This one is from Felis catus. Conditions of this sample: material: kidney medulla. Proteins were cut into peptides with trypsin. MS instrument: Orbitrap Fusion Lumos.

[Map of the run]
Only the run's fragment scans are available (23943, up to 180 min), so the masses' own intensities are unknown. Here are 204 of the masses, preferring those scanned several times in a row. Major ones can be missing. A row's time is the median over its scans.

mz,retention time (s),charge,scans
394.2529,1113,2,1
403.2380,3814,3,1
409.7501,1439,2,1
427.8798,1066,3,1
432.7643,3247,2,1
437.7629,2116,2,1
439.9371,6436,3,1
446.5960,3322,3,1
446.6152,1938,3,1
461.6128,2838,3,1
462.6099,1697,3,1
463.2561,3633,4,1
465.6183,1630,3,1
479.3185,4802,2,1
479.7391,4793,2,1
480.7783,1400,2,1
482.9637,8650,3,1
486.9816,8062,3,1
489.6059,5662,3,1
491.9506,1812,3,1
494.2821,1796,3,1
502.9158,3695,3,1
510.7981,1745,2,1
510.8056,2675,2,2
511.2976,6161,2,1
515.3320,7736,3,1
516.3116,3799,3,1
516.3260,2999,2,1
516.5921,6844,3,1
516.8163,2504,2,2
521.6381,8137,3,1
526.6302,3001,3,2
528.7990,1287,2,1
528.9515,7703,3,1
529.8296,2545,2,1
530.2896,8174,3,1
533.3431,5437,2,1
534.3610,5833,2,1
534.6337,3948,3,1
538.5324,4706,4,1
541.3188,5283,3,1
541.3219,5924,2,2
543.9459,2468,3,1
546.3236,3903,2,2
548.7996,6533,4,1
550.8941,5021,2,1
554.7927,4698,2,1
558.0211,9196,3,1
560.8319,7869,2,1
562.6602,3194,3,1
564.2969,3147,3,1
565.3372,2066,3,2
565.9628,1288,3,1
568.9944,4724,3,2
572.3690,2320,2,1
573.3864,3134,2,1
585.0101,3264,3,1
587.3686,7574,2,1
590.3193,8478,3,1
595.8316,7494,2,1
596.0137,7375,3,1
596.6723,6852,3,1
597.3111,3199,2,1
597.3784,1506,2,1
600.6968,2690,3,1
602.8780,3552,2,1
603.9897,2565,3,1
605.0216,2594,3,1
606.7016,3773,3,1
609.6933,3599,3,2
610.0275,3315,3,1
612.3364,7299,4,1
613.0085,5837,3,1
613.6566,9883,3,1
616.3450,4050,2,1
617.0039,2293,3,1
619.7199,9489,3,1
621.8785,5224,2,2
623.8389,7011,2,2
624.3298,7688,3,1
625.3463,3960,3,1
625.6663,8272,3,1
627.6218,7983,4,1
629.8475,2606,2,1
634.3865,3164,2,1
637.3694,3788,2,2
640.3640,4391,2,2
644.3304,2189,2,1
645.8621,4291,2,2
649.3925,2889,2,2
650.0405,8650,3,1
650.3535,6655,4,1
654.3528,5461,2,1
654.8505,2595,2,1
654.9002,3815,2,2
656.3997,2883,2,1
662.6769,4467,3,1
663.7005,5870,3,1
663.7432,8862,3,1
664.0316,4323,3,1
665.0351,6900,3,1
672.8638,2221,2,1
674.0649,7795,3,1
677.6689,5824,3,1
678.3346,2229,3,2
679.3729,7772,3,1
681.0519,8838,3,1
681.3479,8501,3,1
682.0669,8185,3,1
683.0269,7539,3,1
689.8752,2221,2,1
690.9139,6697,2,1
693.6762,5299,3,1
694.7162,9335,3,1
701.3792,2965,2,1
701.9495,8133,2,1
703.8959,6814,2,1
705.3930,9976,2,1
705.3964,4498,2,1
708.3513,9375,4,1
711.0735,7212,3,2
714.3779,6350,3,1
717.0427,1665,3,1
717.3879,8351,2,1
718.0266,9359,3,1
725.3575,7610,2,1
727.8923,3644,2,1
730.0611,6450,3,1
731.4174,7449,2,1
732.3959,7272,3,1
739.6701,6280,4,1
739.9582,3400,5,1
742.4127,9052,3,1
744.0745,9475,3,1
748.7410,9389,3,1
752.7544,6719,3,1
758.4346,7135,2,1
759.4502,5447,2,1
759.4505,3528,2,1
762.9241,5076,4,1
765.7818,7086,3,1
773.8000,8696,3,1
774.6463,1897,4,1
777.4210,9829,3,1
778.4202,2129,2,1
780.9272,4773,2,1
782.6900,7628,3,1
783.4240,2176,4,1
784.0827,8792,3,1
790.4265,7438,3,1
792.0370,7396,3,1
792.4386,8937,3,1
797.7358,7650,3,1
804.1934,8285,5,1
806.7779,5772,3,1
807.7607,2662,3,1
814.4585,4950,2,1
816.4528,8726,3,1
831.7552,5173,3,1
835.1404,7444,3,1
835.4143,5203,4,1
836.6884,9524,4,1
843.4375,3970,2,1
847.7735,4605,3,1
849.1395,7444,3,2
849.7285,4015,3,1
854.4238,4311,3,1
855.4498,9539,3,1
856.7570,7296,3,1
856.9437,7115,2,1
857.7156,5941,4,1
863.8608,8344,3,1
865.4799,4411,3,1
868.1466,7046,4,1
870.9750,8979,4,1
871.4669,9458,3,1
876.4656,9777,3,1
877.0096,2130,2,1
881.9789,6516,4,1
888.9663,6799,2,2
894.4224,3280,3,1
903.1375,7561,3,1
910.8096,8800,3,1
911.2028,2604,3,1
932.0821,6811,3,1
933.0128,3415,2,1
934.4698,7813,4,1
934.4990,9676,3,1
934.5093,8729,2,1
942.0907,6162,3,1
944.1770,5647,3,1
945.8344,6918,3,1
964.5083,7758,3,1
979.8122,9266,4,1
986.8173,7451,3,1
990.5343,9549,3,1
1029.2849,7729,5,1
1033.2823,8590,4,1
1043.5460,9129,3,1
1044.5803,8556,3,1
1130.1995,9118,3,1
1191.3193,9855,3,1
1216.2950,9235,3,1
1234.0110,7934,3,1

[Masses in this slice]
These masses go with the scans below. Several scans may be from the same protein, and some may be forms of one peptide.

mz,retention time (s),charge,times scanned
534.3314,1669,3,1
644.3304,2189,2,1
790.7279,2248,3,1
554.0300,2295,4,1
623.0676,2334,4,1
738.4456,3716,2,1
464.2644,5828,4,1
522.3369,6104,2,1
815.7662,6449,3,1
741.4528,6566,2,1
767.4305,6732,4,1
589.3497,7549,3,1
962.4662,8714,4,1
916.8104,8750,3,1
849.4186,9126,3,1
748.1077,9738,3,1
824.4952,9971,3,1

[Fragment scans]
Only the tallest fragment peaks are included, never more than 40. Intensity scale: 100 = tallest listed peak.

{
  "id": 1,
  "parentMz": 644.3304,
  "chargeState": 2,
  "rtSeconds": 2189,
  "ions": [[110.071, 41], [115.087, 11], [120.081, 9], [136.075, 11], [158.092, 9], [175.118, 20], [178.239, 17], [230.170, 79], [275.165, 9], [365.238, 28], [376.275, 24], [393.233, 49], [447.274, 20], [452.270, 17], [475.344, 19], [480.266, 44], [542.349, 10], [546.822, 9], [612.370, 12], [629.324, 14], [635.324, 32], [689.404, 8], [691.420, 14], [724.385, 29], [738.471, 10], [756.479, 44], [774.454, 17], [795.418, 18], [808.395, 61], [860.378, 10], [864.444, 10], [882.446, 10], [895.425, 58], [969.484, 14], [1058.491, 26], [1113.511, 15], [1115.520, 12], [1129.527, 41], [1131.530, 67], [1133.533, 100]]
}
Peak assignments:
y(1) +R 175.118
y(8) 808.395
y(9) +S 895.425
b(1) +[TMT6plex]-Y 393.233
b(2) +S 480.266
b(4) +PF 724.385
b(5) +A 795.418
b(6) +S 882.446
b(7) +S 969.484
y(1)-17 158.092
b(6)-18 864.444
a(1) 365.238
a(2) 452.270
precursor-18(2+) 635.324
F immonium 120.081
Y immonium 136.075
intact tag 230.170
Top candidate: [TMT6plex]-YSPFASSSGR
Estimated confidence: almost certain

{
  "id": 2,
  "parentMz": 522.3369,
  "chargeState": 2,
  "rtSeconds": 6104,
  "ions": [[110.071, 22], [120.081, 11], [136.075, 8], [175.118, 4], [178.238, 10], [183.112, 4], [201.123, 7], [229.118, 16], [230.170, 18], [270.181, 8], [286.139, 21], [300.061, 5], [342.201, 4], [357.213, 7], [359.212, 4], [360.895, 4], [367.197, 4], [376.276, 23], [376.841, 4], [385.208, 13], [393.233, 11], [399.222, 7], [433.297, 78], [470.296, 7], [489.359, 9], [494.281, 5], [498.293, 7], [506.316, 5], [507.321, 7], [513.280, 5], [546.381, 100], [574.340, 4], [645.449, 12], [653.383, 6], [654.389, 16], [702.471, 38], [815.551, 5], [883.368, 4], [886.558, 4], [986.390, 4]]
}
Peak assignments:
y(1) +K[TMT6plex] 376.276
y(2) +G 433.297
y(3) +L 546.381
y(4) +V 645.449
y(5) +G 702.471
y(6) +L 815.551
b(2) +ID 229.118
b(3) +L 342.201
b(4) +G 399.222
b(5) +V 498.293
a(2) 201.123
a(5) 470.296
int(LGV) 270.181
int(DLG) 286.139
int(DLGV) 385.208
intact tag 230.170
Top candidate: IDLGVLGK[TMT6plex]
Estimated confidence: almost certain

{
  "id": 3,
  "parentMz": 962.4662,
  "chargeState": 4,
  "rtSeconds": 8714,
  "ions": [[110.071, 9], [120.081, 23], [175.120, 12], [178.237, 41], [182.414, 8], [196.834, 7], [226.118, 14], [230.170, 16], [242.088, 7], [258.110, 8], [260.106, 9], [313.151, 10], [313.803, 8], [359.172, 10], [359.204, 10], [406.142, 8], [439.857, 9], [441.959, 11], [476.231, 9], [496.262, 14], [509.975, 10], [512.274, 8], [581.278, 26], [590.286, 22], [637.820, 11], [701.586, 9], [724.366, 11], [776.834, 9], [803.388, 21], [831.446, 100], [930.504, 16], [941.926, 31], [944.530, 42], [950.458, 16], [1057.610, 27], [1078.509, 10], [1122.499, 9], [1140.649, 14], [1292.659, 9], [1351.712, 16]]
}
Peak assignments:
y(1) +R 175.120
y(3) +PS 359.204
y(4) +H 496.262
y(5)(2+) +E 313.151
y(6) +V 724.366
y(9) +TC[Carbamidomethyl]H 1122.499
y(16)(2+) 941.926
b(5) 803.388
b(6) +F 950.458
b(7) +Q 1078.509
b(9) +TL 1292.659
H immonium 110.071
F immonium 120.081
intact tag 230.170
Top candidate: [TMT6plex]-NGDWTFQTLVMLETVPQSGEVYTC[Carbamidomethyl]HVEHPSR
Estimated confidence: highly likely

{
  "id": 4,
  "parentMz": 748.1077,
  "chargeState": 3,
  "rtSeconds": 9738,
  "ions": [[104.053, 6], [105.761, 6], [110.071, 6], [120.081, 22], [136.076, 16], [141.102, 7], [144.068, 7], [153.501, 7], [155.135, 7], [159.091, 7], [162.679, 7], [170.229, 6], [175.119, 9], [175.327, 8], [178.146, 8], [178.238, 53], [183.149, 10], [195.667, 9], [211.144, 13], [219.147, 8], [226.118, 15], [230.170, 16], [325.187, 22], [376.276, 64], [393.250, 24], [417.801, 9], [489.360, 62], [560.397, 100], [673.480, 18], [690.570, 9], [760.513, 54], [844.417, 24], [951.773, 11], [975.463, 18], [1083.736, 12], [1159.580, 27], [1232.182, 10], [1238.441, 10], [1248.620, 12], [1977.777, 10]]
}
Peak assignments:
y(1) +K[TMT6plex] 376.276
y(2) +L 489.360
y(3) +A 560.397
y(4) +I 673.480
y(5) +S 760.513
y(8) +PLI 1083.736
b(7) 844.417
b(8) +M 975.463
b(10) +LA 1159.580
int(PL-28) 183.149
int(PL) 211.144
int(PQ) 226.118
int(PQV) 325.187
M immonium 104.053
Y immonium 136.076
intact tag 230.170
Top candidate: IYQDPQVMLAPLISIALK[TMT6plex]
Estimated confidence: highly likely

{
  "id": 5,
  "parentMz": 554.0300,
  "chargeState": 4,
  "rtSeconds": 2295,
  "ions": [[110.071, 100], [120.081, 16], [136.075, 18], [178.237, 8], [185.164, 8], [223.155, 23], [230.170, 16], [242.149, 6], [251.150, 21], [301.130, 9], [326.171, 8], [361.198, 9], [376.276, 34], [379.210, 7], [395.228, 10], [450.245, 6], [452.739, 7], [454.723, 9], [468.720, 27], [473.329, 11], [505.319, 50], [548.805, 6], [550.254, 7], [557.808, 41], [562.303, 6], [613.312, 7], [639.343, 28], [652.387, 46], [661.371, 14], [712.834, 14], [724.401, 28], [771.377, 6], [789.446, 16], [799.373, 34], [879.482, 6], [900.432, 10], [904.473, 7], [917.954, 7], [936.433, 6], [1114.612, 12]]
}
Peak assignments:
y(1) +K[TMT6plex] 376.276
y(2) +E 505.319
y(3) +F 652.387
y(4) +H 789.446
y(4)(2+) 395.228
y(5) +D 904.473
y(5)(2+) 452.739
y(7) +PL 1114.612
y(7)(2+) 557.808
y(8)(2+) +Y 639.343
y(13)(2+) 917.954
b(2) +HL 251.150
b(3) +Q 379.210
b(4) +A 450.245
b(5) +Y 613.312
b(7) +GE 799.373
b(8) +H 936.433
b(8)(2+) 468.720
b(9)(2+) +Y 550.254
b(12)(2+) +PLD 712.834
y(7)-18(2+) 548.805
b(3)-18 361.198
a(2) 223.155
a(7) 771.377
int(LQ) 242.149
int(HY) 301.130
int(PLD) 326.171
H immonium 110.071
F immonium 120.081
Y immonium 136.075
intact tag 230.170
Top candidate: HLQAYGEHYPLDHFEK[TMT6plex]
Estimated confidence: almost certain

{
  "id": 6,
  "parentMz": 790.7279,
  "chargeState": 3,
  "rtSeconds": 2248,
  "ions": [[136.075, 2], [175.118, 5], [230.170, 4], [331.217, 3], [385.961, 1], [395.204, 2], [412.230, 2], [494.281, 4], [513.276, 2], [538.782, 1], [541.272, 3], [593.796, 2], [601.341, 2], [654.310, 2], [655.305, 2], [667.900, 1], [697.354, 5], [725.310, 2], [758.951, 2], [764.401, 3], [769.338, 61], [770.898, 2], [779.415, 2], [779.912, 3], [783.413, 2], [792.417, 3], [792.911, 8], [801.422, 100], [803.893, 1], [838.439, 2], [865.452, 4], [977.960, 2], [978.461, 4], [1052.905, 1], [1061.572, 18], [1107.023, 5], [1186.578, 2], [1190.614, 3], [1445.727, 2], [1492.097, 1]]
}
Peak assignments:
y(1) +R 175.118
y(5) 601.341
y(6) +Y 764.401
y(7) +T 865.452
y(9) +PV 1061.572
y(10) +E 1190.614
y(14)(2+) 801.422
b(1) +[TMT6plex]-T 331.217
b(2) +Y 494.281
b(3) +C[Carbamidomethyl] 654.310
b(4) +D 769.338
b(9)(2+) 655.305
b(12)(2+) +PVT 803.893
b(15)(2+) +YGQ 977.960
y(14)-18(2+) 792.417
y(14)-17(2+) 792.911
int(PGTR) 412.230
int(PGTRE) 541.272
Y immonium 136.075
intact tag 230.170
b(15)(2+) M+1 978.461
Top candidate: [TMT6plex]-TYC[Carbamidomethyl]DPGTREPVTYGQLQR
Estimated confidence: almost certain

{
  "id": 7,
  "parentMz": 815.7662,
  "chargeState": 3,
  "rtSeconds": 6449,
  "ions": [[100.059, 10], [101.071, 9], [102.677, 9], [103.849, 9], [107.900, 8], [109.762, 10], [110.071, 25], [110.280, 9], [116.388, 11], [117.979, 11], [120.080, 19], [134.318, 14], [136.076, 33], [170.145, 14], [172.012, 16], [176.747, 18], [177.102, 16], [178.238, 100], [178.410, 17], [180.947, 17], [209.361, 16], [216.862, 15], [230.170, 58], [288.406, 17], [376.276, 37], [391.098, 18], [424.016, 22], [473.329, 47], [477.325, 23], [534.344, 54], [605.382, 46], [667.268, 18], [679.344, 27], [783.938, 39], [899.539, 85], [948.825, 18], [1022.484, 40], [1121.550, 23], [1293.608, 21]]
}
Peak assignments:
y(1) +K[TMT6plex] 376.276
y(2) +T 477.325
y(3) +G 534.344
y(4) +A 605.382
b(9) 1022.484
b(10) +V 1121.550
b(12) +DG 1293.608
Q immonium 101.071
H immonium 110.071
Y immonium 136.076
intact tag 230.170
Top candidate: HTLGQQEVEVDGLTAYVAGTK[TMT6plex]
Estimated confidence: highly likely

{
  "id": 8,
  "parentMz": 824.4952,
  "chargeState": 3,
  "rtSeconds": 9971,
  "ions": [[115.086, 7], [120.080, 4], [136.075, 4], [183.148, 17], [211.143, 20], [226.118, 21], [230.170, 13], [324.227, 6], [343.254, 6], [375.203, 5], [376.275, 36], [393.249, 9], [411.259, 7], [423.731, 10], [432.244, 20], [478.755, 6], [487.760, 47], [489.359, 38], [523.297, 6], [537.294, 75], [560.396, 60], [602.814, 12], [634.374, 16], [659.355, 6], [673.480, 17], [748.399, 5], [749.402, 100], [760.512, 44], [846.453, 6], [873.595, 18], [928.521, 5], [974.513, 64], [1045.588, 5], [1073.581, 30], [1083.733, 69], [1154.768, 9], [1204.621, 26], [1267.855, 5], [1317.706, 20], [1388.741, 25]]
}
Compared with scan 4, this peptide measures about 229.16 Da heavier. Recurring here: that scan's y(1), y(2), y(3), y(4), y(5) and y(8). Moved by the same mass: that scan's b(7) to 1073.581, b(8) to 1204.621, b(10) to 1388.741.
Peak assignments:
y(1) +K[TMT6plex] 376.275
y(2) +L 489.359
y(3) +A 560.396
y(4) +I 673.480
y(5) +S 760.512
y(6) +I 873.595
y(8) +PL 1083.733
y(9) +A 1154.768
y(10) +L 1267.855
b(1) +[TMT6plex]-I 343.254
b(3) +YQ 634.374
b(4) +D 749.402
b(5) +P 846.453
b(6) +Q 974.513
b(7) +V 1073.581
b(8) +M 1204.621
b(9) +L 1317.706
b(10) +A 1388.741
a(7) 1045.588
int(PL-28) 183.148
int(PL) 211.143
int(PQ) 226.118
int(PLI) 324.227
int(PLIS) 411.259
Y immonium 136.075
intact tag 230.170
Top candidate: [TMT6plex]-IYQDPQVMLAPLISIALK[TMT6plex]
Estimated confidence: almost certain

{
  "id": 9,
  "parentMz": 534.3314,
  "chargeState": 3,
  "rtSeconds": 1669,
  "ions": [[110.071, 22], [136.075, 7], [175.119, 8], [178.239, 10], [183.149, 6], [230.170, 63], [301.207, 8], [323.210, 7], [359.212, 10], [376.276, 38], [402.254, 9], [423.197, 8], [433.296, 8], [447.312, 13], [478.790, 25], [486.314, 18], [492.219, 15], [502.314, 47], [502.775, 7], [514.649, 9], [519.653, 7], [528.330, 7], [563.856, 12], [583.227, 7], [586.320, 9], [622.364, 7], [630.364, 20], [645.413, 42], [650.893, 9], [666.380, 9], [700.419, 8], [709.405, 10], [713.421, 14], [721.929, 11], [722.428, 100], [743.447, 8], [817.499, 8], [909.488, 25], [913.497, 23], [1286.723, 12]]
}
Peak assignments:
y(1) +K[TMT6plex] 376.276
y(2) +A 447.312
y(4) +PT 645.413
y(4)(2+) 323.210
y(7)(2+) +LGR 486.314
y(10)(2+) +VTE 650.893
b(1) +[TMT6plex]-A 301.207
b(4) +VTE 630.364
b(5) +L 743.447
b(7)(2+) +GR 478.790
precursor-18(3+) 528.330
intact tag 230.170
Top candidate: [TMT6plex]-AVTELGRPTAK[TMT6plex]
Estimated confidence: almost certain

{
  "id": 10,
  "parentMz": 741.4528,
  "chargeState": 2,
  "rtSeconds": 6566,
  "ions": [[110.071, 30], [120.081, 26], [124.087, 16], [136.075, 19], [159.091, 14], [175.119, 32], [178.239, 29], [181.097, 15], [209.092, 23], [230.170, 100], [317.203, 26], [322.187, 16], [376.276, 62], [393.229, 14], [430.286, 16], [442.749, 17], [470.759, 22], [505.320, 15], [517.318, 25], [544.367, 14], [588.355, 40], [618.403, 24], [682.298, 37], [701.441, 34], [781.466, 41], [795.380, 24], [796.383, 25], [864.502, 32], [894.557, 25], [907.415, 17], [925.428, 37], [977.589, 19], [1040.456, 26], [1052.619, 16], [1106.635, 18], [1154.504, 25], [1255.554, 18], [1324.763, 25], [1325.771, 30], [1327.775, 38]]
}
Peak assignments:
y(1) +K[TMT6plex] 376.276
y(2) +E 505.320
y(3) +L 618.403
y(4) +Y 781.466
y(5) +I 894.557
y(7) +SA 1052.619
b(1) +[TMT6plex]-S 317.203
b(2) +L 430.286
b(3) +S 517.318
b(4) +A 588.355
b(5) +I 701.441
b(6) +Y 864.502
b(7) +L 977.589
b(8) +E 1106.635
Y immonium 136.075
intact tag 230.170
Top candidate: [TMT6plex]-SLSAIYLEK[TMT6plex]
Estimated confidence: almost certain

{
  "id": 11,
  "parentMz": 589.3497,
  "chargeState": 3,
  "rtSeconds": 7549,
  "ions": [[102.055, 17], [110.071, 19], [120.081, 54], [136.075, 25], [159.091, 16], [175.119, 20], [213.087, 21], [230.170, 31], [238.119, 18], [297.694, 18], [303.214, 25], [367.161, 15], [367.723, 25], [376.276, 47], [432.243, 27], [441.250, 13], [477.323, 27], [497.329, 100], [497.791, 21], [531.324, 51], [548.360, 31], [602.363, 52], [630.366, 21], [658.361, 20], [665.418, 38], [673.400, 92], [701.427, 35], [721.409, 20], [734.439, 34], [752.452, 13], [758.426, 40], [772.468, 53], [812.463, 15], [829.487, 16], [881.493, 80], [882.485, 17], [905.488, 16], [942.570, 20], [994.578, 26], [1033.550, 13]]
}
Peak assignments:
y(1) +R 175.119
y(5) 531.324
y(6) +A 602.363
y(7) +A 673.400
y(8) +V 772.468
b(3) +[TMT6plex]-APV 497.329
b(5) +PA 665.418
b(6) +S 752.452
b(7) +E 881.493
b(8) +L 994.578
b(6)-18 734.439
E immonium 102.055
intact tag 230.170
Top candidate: [TMT6plex]-APVPASELVAAGVLSR
Estimated confidence: almost certain

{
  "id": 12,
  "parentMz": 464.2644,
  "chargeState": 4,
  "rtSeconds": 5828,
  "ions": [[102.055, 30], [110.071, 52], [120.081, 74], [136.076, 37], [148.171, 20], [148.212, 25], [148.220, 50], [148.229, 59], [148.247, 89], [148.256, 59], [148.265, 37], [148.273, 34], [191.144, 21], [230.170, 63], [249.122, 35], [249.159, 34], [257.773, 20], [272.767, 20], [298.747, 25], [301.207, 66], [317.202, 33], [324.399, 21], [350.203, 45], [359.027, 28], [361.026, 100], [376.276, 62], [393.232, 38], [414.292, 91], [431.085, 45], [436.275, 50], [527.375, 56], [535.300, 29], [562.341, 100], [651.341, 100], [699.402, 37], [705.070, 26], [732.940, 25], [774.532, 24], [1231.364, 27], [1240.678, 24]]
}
Peak assignments:
y(1) +K[TMT6plex] 376.276
y(3) +GE 562.341
y(4) +H 699.402
y(4)(2+) 350.203
y(7)(2+) +IEQ 535.300
b(1) +[TMT6plex]-A 301.207
b(2) +L 414.292
b(3) +L 527.375
E immonium 102.055
H immonium 110.071
intact tag 230.170
Top candidate: [TMT6plex]-ALLEEIEQHGEK[TMT6plex]
Estimated confidence: almost certain

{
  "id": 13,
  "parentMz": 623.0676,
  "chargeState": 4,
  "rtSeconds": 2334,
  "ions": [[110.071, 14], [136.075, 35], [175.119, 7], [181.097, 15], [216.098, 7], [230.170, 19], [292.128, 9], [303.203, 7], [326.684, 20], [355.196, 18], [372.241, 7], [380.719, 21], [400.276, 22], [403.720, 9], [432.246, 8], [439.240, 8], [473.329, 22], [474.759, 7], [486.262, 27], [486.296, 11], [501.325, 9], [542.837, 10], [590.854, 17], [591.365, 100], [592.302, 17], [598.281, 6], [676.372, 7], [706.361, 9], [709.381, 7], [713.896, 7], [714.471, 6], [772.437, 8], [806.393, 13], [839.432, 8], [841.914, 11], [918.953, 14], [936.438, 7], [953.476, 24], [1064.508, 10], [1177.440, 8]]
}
Peak assignments:
y(1) +R 175.119
y(4) +GLR 501.325
y(8)(2+) 486.262
y(10)(2+) +PD 592.302
y(12)(2+) +VE 706.361
y(14)(2+) +AE 806.393
y(15)(2+) +A 841.914
y(17)(2+) +GP 918.953
b(2) +[TMT6plex]-VA 400.276
b(4)(2+) +HD 326.684
b(5) +G 709.381
b(5)(2+) 355.196
b(6)(2+) +P 403.720
b(7)(2+) +A 439.240
b(8)(2+) +A 474.759
H immonium 110.071
intact tag 230.170
Top candidate: [TMT6plex]-VAHDGPAAEVEPDHAFDGLRR selected as M+1
Estimated confidence: almost certain

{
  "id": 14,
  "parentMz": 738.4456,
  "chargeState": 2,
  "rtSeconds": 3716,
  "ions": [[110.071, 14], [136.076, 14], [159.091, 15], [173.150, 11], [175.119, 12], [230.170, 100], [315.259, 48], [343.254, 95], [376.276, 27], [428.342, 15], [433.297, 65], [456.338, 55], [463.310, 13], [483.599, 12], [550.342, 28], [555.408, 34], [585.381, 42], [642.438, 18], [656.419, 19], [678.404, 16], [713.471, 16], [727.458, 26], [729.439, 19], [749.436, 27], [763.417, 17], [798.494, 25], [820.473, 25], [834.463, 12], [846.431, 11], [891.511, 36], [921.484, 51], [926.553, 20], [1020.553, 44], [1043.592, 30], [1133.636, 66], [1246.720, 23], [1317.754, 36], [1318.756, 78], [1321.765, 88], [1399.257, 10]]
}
Peak assignments:
y(1) +K[TMT6plex] 376.276
y(2) +S 463.310
y(3) +S 550.342
y(4) +Q 678.404
y(5) +A 749.436
y(6) +A 820.473
y(7) +A 891.511
y(8) +E 1020.553
y(9) +L 1133.636
b(1) +[TMT6plex]-L 343.254
b(2) +L 456.338
b(3) +E 585.381
b(4) +A 656.419
b(5) +A 727.458
b(6) +A 798.494
b(7) +Q 926.553
a(1) 315.259
a(2) 428.342
precursor-18(2+) 729.439
intact tag 230.170
Top candidate: [TMT6plex]-LLEAAAQSSK[TMT6plex]
Estimated confidence: almost certain

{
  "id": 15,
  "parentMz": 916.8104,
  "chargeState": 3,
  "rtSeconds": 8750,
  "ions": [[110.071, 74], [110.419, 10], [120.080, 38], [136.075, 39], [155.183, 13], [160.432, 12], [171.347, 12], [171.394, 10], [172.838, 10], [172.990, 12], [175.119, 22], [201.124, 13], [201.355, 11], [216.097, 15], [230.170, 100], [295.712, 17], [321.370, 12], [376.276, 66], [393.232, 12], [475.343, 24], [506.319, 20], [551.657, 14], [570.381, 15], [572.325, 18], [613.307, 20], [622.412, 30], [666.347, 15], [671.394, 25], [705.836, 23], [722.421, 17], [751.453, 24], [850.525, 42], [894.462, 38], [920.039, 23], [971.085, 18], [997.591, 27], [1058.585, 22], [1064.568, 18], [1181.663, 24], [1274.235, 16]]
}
Peak assignments:
y(1) +K[TMT6plex] 376.276
y(2) +V 475.343
y(3) +F 622.412
y(4) +E 751.453
y(5) +V 850.525
y(6) +F 997.591
b(1) +[TMT6plex]-Y 393.232
b(2) +I 506.319
b(3) +C[Carbamidomethyl] 666.347
b(5) +LD 894.462
b(7) +VA 1064.568
H immonium 110.071
F immonium 120.080
Y immonium 136.075
intact tag 230.170
Top candidate: [TMT6plex]-YIC[Carbamidomethyl]LDVANGYSEHFVEFVK[TMT6plex]
Estimated confidence: almost certain

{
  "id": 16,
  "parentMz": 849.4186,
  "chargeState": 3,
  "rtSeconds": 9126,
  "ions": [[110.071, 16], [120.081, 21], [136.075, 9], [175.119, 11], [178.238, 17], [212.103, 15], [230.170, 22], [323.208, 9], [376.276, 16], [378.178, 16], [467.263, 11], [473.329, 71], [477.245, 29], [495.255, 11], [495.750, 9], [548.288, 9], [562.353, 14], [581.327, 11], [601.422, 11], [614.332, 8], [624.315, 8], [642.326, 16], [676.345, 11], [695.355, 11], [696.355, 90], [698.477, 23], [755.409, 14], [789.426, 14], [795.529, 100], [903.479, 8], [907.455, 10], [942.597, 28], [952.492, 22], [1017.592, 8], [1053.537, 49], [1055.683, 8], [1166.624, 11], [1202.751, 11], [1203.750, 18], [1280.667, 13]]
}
Peak assignments:
y(1) +R 175.119
y(4) +LME 548.288
y(5) +Q 676.345
y(6) +L 789.426
y(7) +Y 952.492
y(8) +T 1053.537
y(9) +L 1166.624
y(10) +N 1280.667
b(3) +[TMT6plex]-GFF 581.327
b(4) +D 696.355
b(6) +PN 907.455
F immonium 120.081
Y immonium 136.075
intact tag 230.170
Top candidate: [TMT6plex]-GFFDPNTEENLTYLQLMER
Estimated confidence: almost certain

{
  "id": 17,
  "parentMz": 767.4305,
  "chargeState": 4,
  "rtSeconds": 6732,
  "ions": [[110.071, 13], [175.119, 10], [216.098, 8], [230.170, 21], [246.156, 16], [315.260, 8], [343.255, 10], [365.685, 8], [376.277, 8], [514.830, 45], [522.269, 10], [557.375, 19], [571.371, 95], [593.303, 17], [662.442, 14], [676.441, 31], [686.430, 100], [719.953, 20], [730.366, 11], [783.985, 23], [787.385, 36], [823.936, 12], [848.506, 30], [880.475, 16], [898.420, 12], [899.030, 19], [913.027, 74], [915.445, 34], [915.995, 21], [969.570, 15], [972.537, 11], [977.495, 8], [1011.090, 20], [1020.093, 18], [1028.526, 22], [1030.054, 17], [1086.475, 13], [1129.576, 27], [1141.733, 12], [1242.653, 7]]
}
Peak assignments:
y(1) +R 175.119
y(2) +A 246.156
y(4) +FE 522.269
y(5) +A 593.303
y(6) +H 730.366
y(6)(2+) 365.685
y(7) +G 787.385
y(8) +Q 915.445
y(9) +L 1028.526
y(10) +T 1129.576
y(11) +I 1242.653
b(1) +[TMT6plex]-I 343.255
b(6)(2+) 514.830
b(7) +I 1141.733
b(7)(2+) 571.371
b(9)(2+) +PL 676.441
b(10)(2+) +S 719.953
b(11)(2+) +Q 783.985
b(12)(2+) +E 848.506
b(13)(2+) +E 913.027
b(14)(2+) +I 969.570
b(15)(2+) +T 1020.093
y(8)-17 898.420
b(15)-18(2+) 1011.090
a(1) 315.260
int(SQ) 216.098
H immonium 110.071
intact tag 230.170
Top candidate: [TMT6plex]-IAAGEK[TMT6plex]IPLSQEEITLQGHAFEAR
Estimated confidence: almost certain

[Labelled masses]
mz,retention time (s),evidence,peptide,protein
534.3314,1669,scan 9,[TMT6plex]-AVTELGRPTAK[TMT6plex],a variant or close relative of Feca-DRB
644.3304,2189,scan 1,[TMT6plex]-YSPFASSSGR,MCCC1
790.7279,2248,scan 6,[TMT6plex]-TYC[Carbamidomethyl]DPGTREPVTYGQLQR,PYGM
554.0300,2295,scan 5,HLQAYGEHYPLDHFEK[TMT6plex],TMEM91
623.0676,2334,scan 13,[TMT6plex]-VAHDGPAAEVEPDHAFDGLRR selected as M+1,PYGM
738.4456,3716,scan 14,[TMT6plex]-LLEAAAQSSK[TMT6plex],PYGM
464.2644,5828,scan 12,[TMT6plex]-ALLEEIEQHGEK[TMT6plex],PYGM
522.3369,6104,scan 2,IDLGVLGK[TMT6plex],PGM1
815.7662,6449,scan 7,HTLGQQEVEVDGLTAYVAGTK[TMT6plex],GTPBP3
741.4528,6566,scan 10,[TMT6plex]-SLSAIYLEK[TMT6plex],PYGM
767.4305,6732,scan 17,[TMT6plex]-IAAGEK[TMT6plex]IPLSQEEITLQGHAFEAR,MCCC1
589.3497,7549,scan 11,[TMT6plex]-APVPASELVAAGVLSR,PYGM
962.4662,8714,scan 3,[TMT6plex]-NGDWTFQTLVMLETVPQSGEVYTC[Carbamidomethyl]HVEHPSR,Feca-DRB
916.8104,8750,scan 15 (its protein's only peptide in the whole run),[TMT6plex]-YIC[Carbamidomethyl]LDVANGYSEHFVEFVK[TMT6plex],GMPR2 (rests on one peptide)
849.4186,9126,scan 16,[TMT6plex]-GFFDPNTEENLTYLQLMER,PYGM
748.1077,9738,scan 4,IYQDPQVMLAPLISIALK[TMT6plex],PGM1
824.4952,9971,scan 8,[TMT6plex]-IYQDPQVMLAPLISIALK[TMT6plex],PGM1

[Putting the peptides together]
- Scans 1 and 17: 2 peptides of Methylcrotonoyl-CoA carboxylase 1 (MCCC1, A0ABI7YYC7). These scans cover residues 362-385 and 534-543 of its 725 residues.
- Scans 2, 4 and 8: 2 peptides of Phosphoglucomutase-1 (PGM1, A0ABI7YCI6). These scans cover residues 165-172 and 528-545 of its 562 residues.
- Scans 3 and 9: 2 peptides of MHC class II antigen beta chain (Feca-DRB, C6ZK77) or of its close relatives.
- Scans 6, 10, 11, 12, 13, 14 and 16: 7 peptides of Plectin (PYGM, A0ABI7VTX6). These scans cover residues 1465-1473, 1639-1650, 3017-3037, 3566-3583, 3696-3711, 4475-4493 and 4849-4858 of its 4933 residues.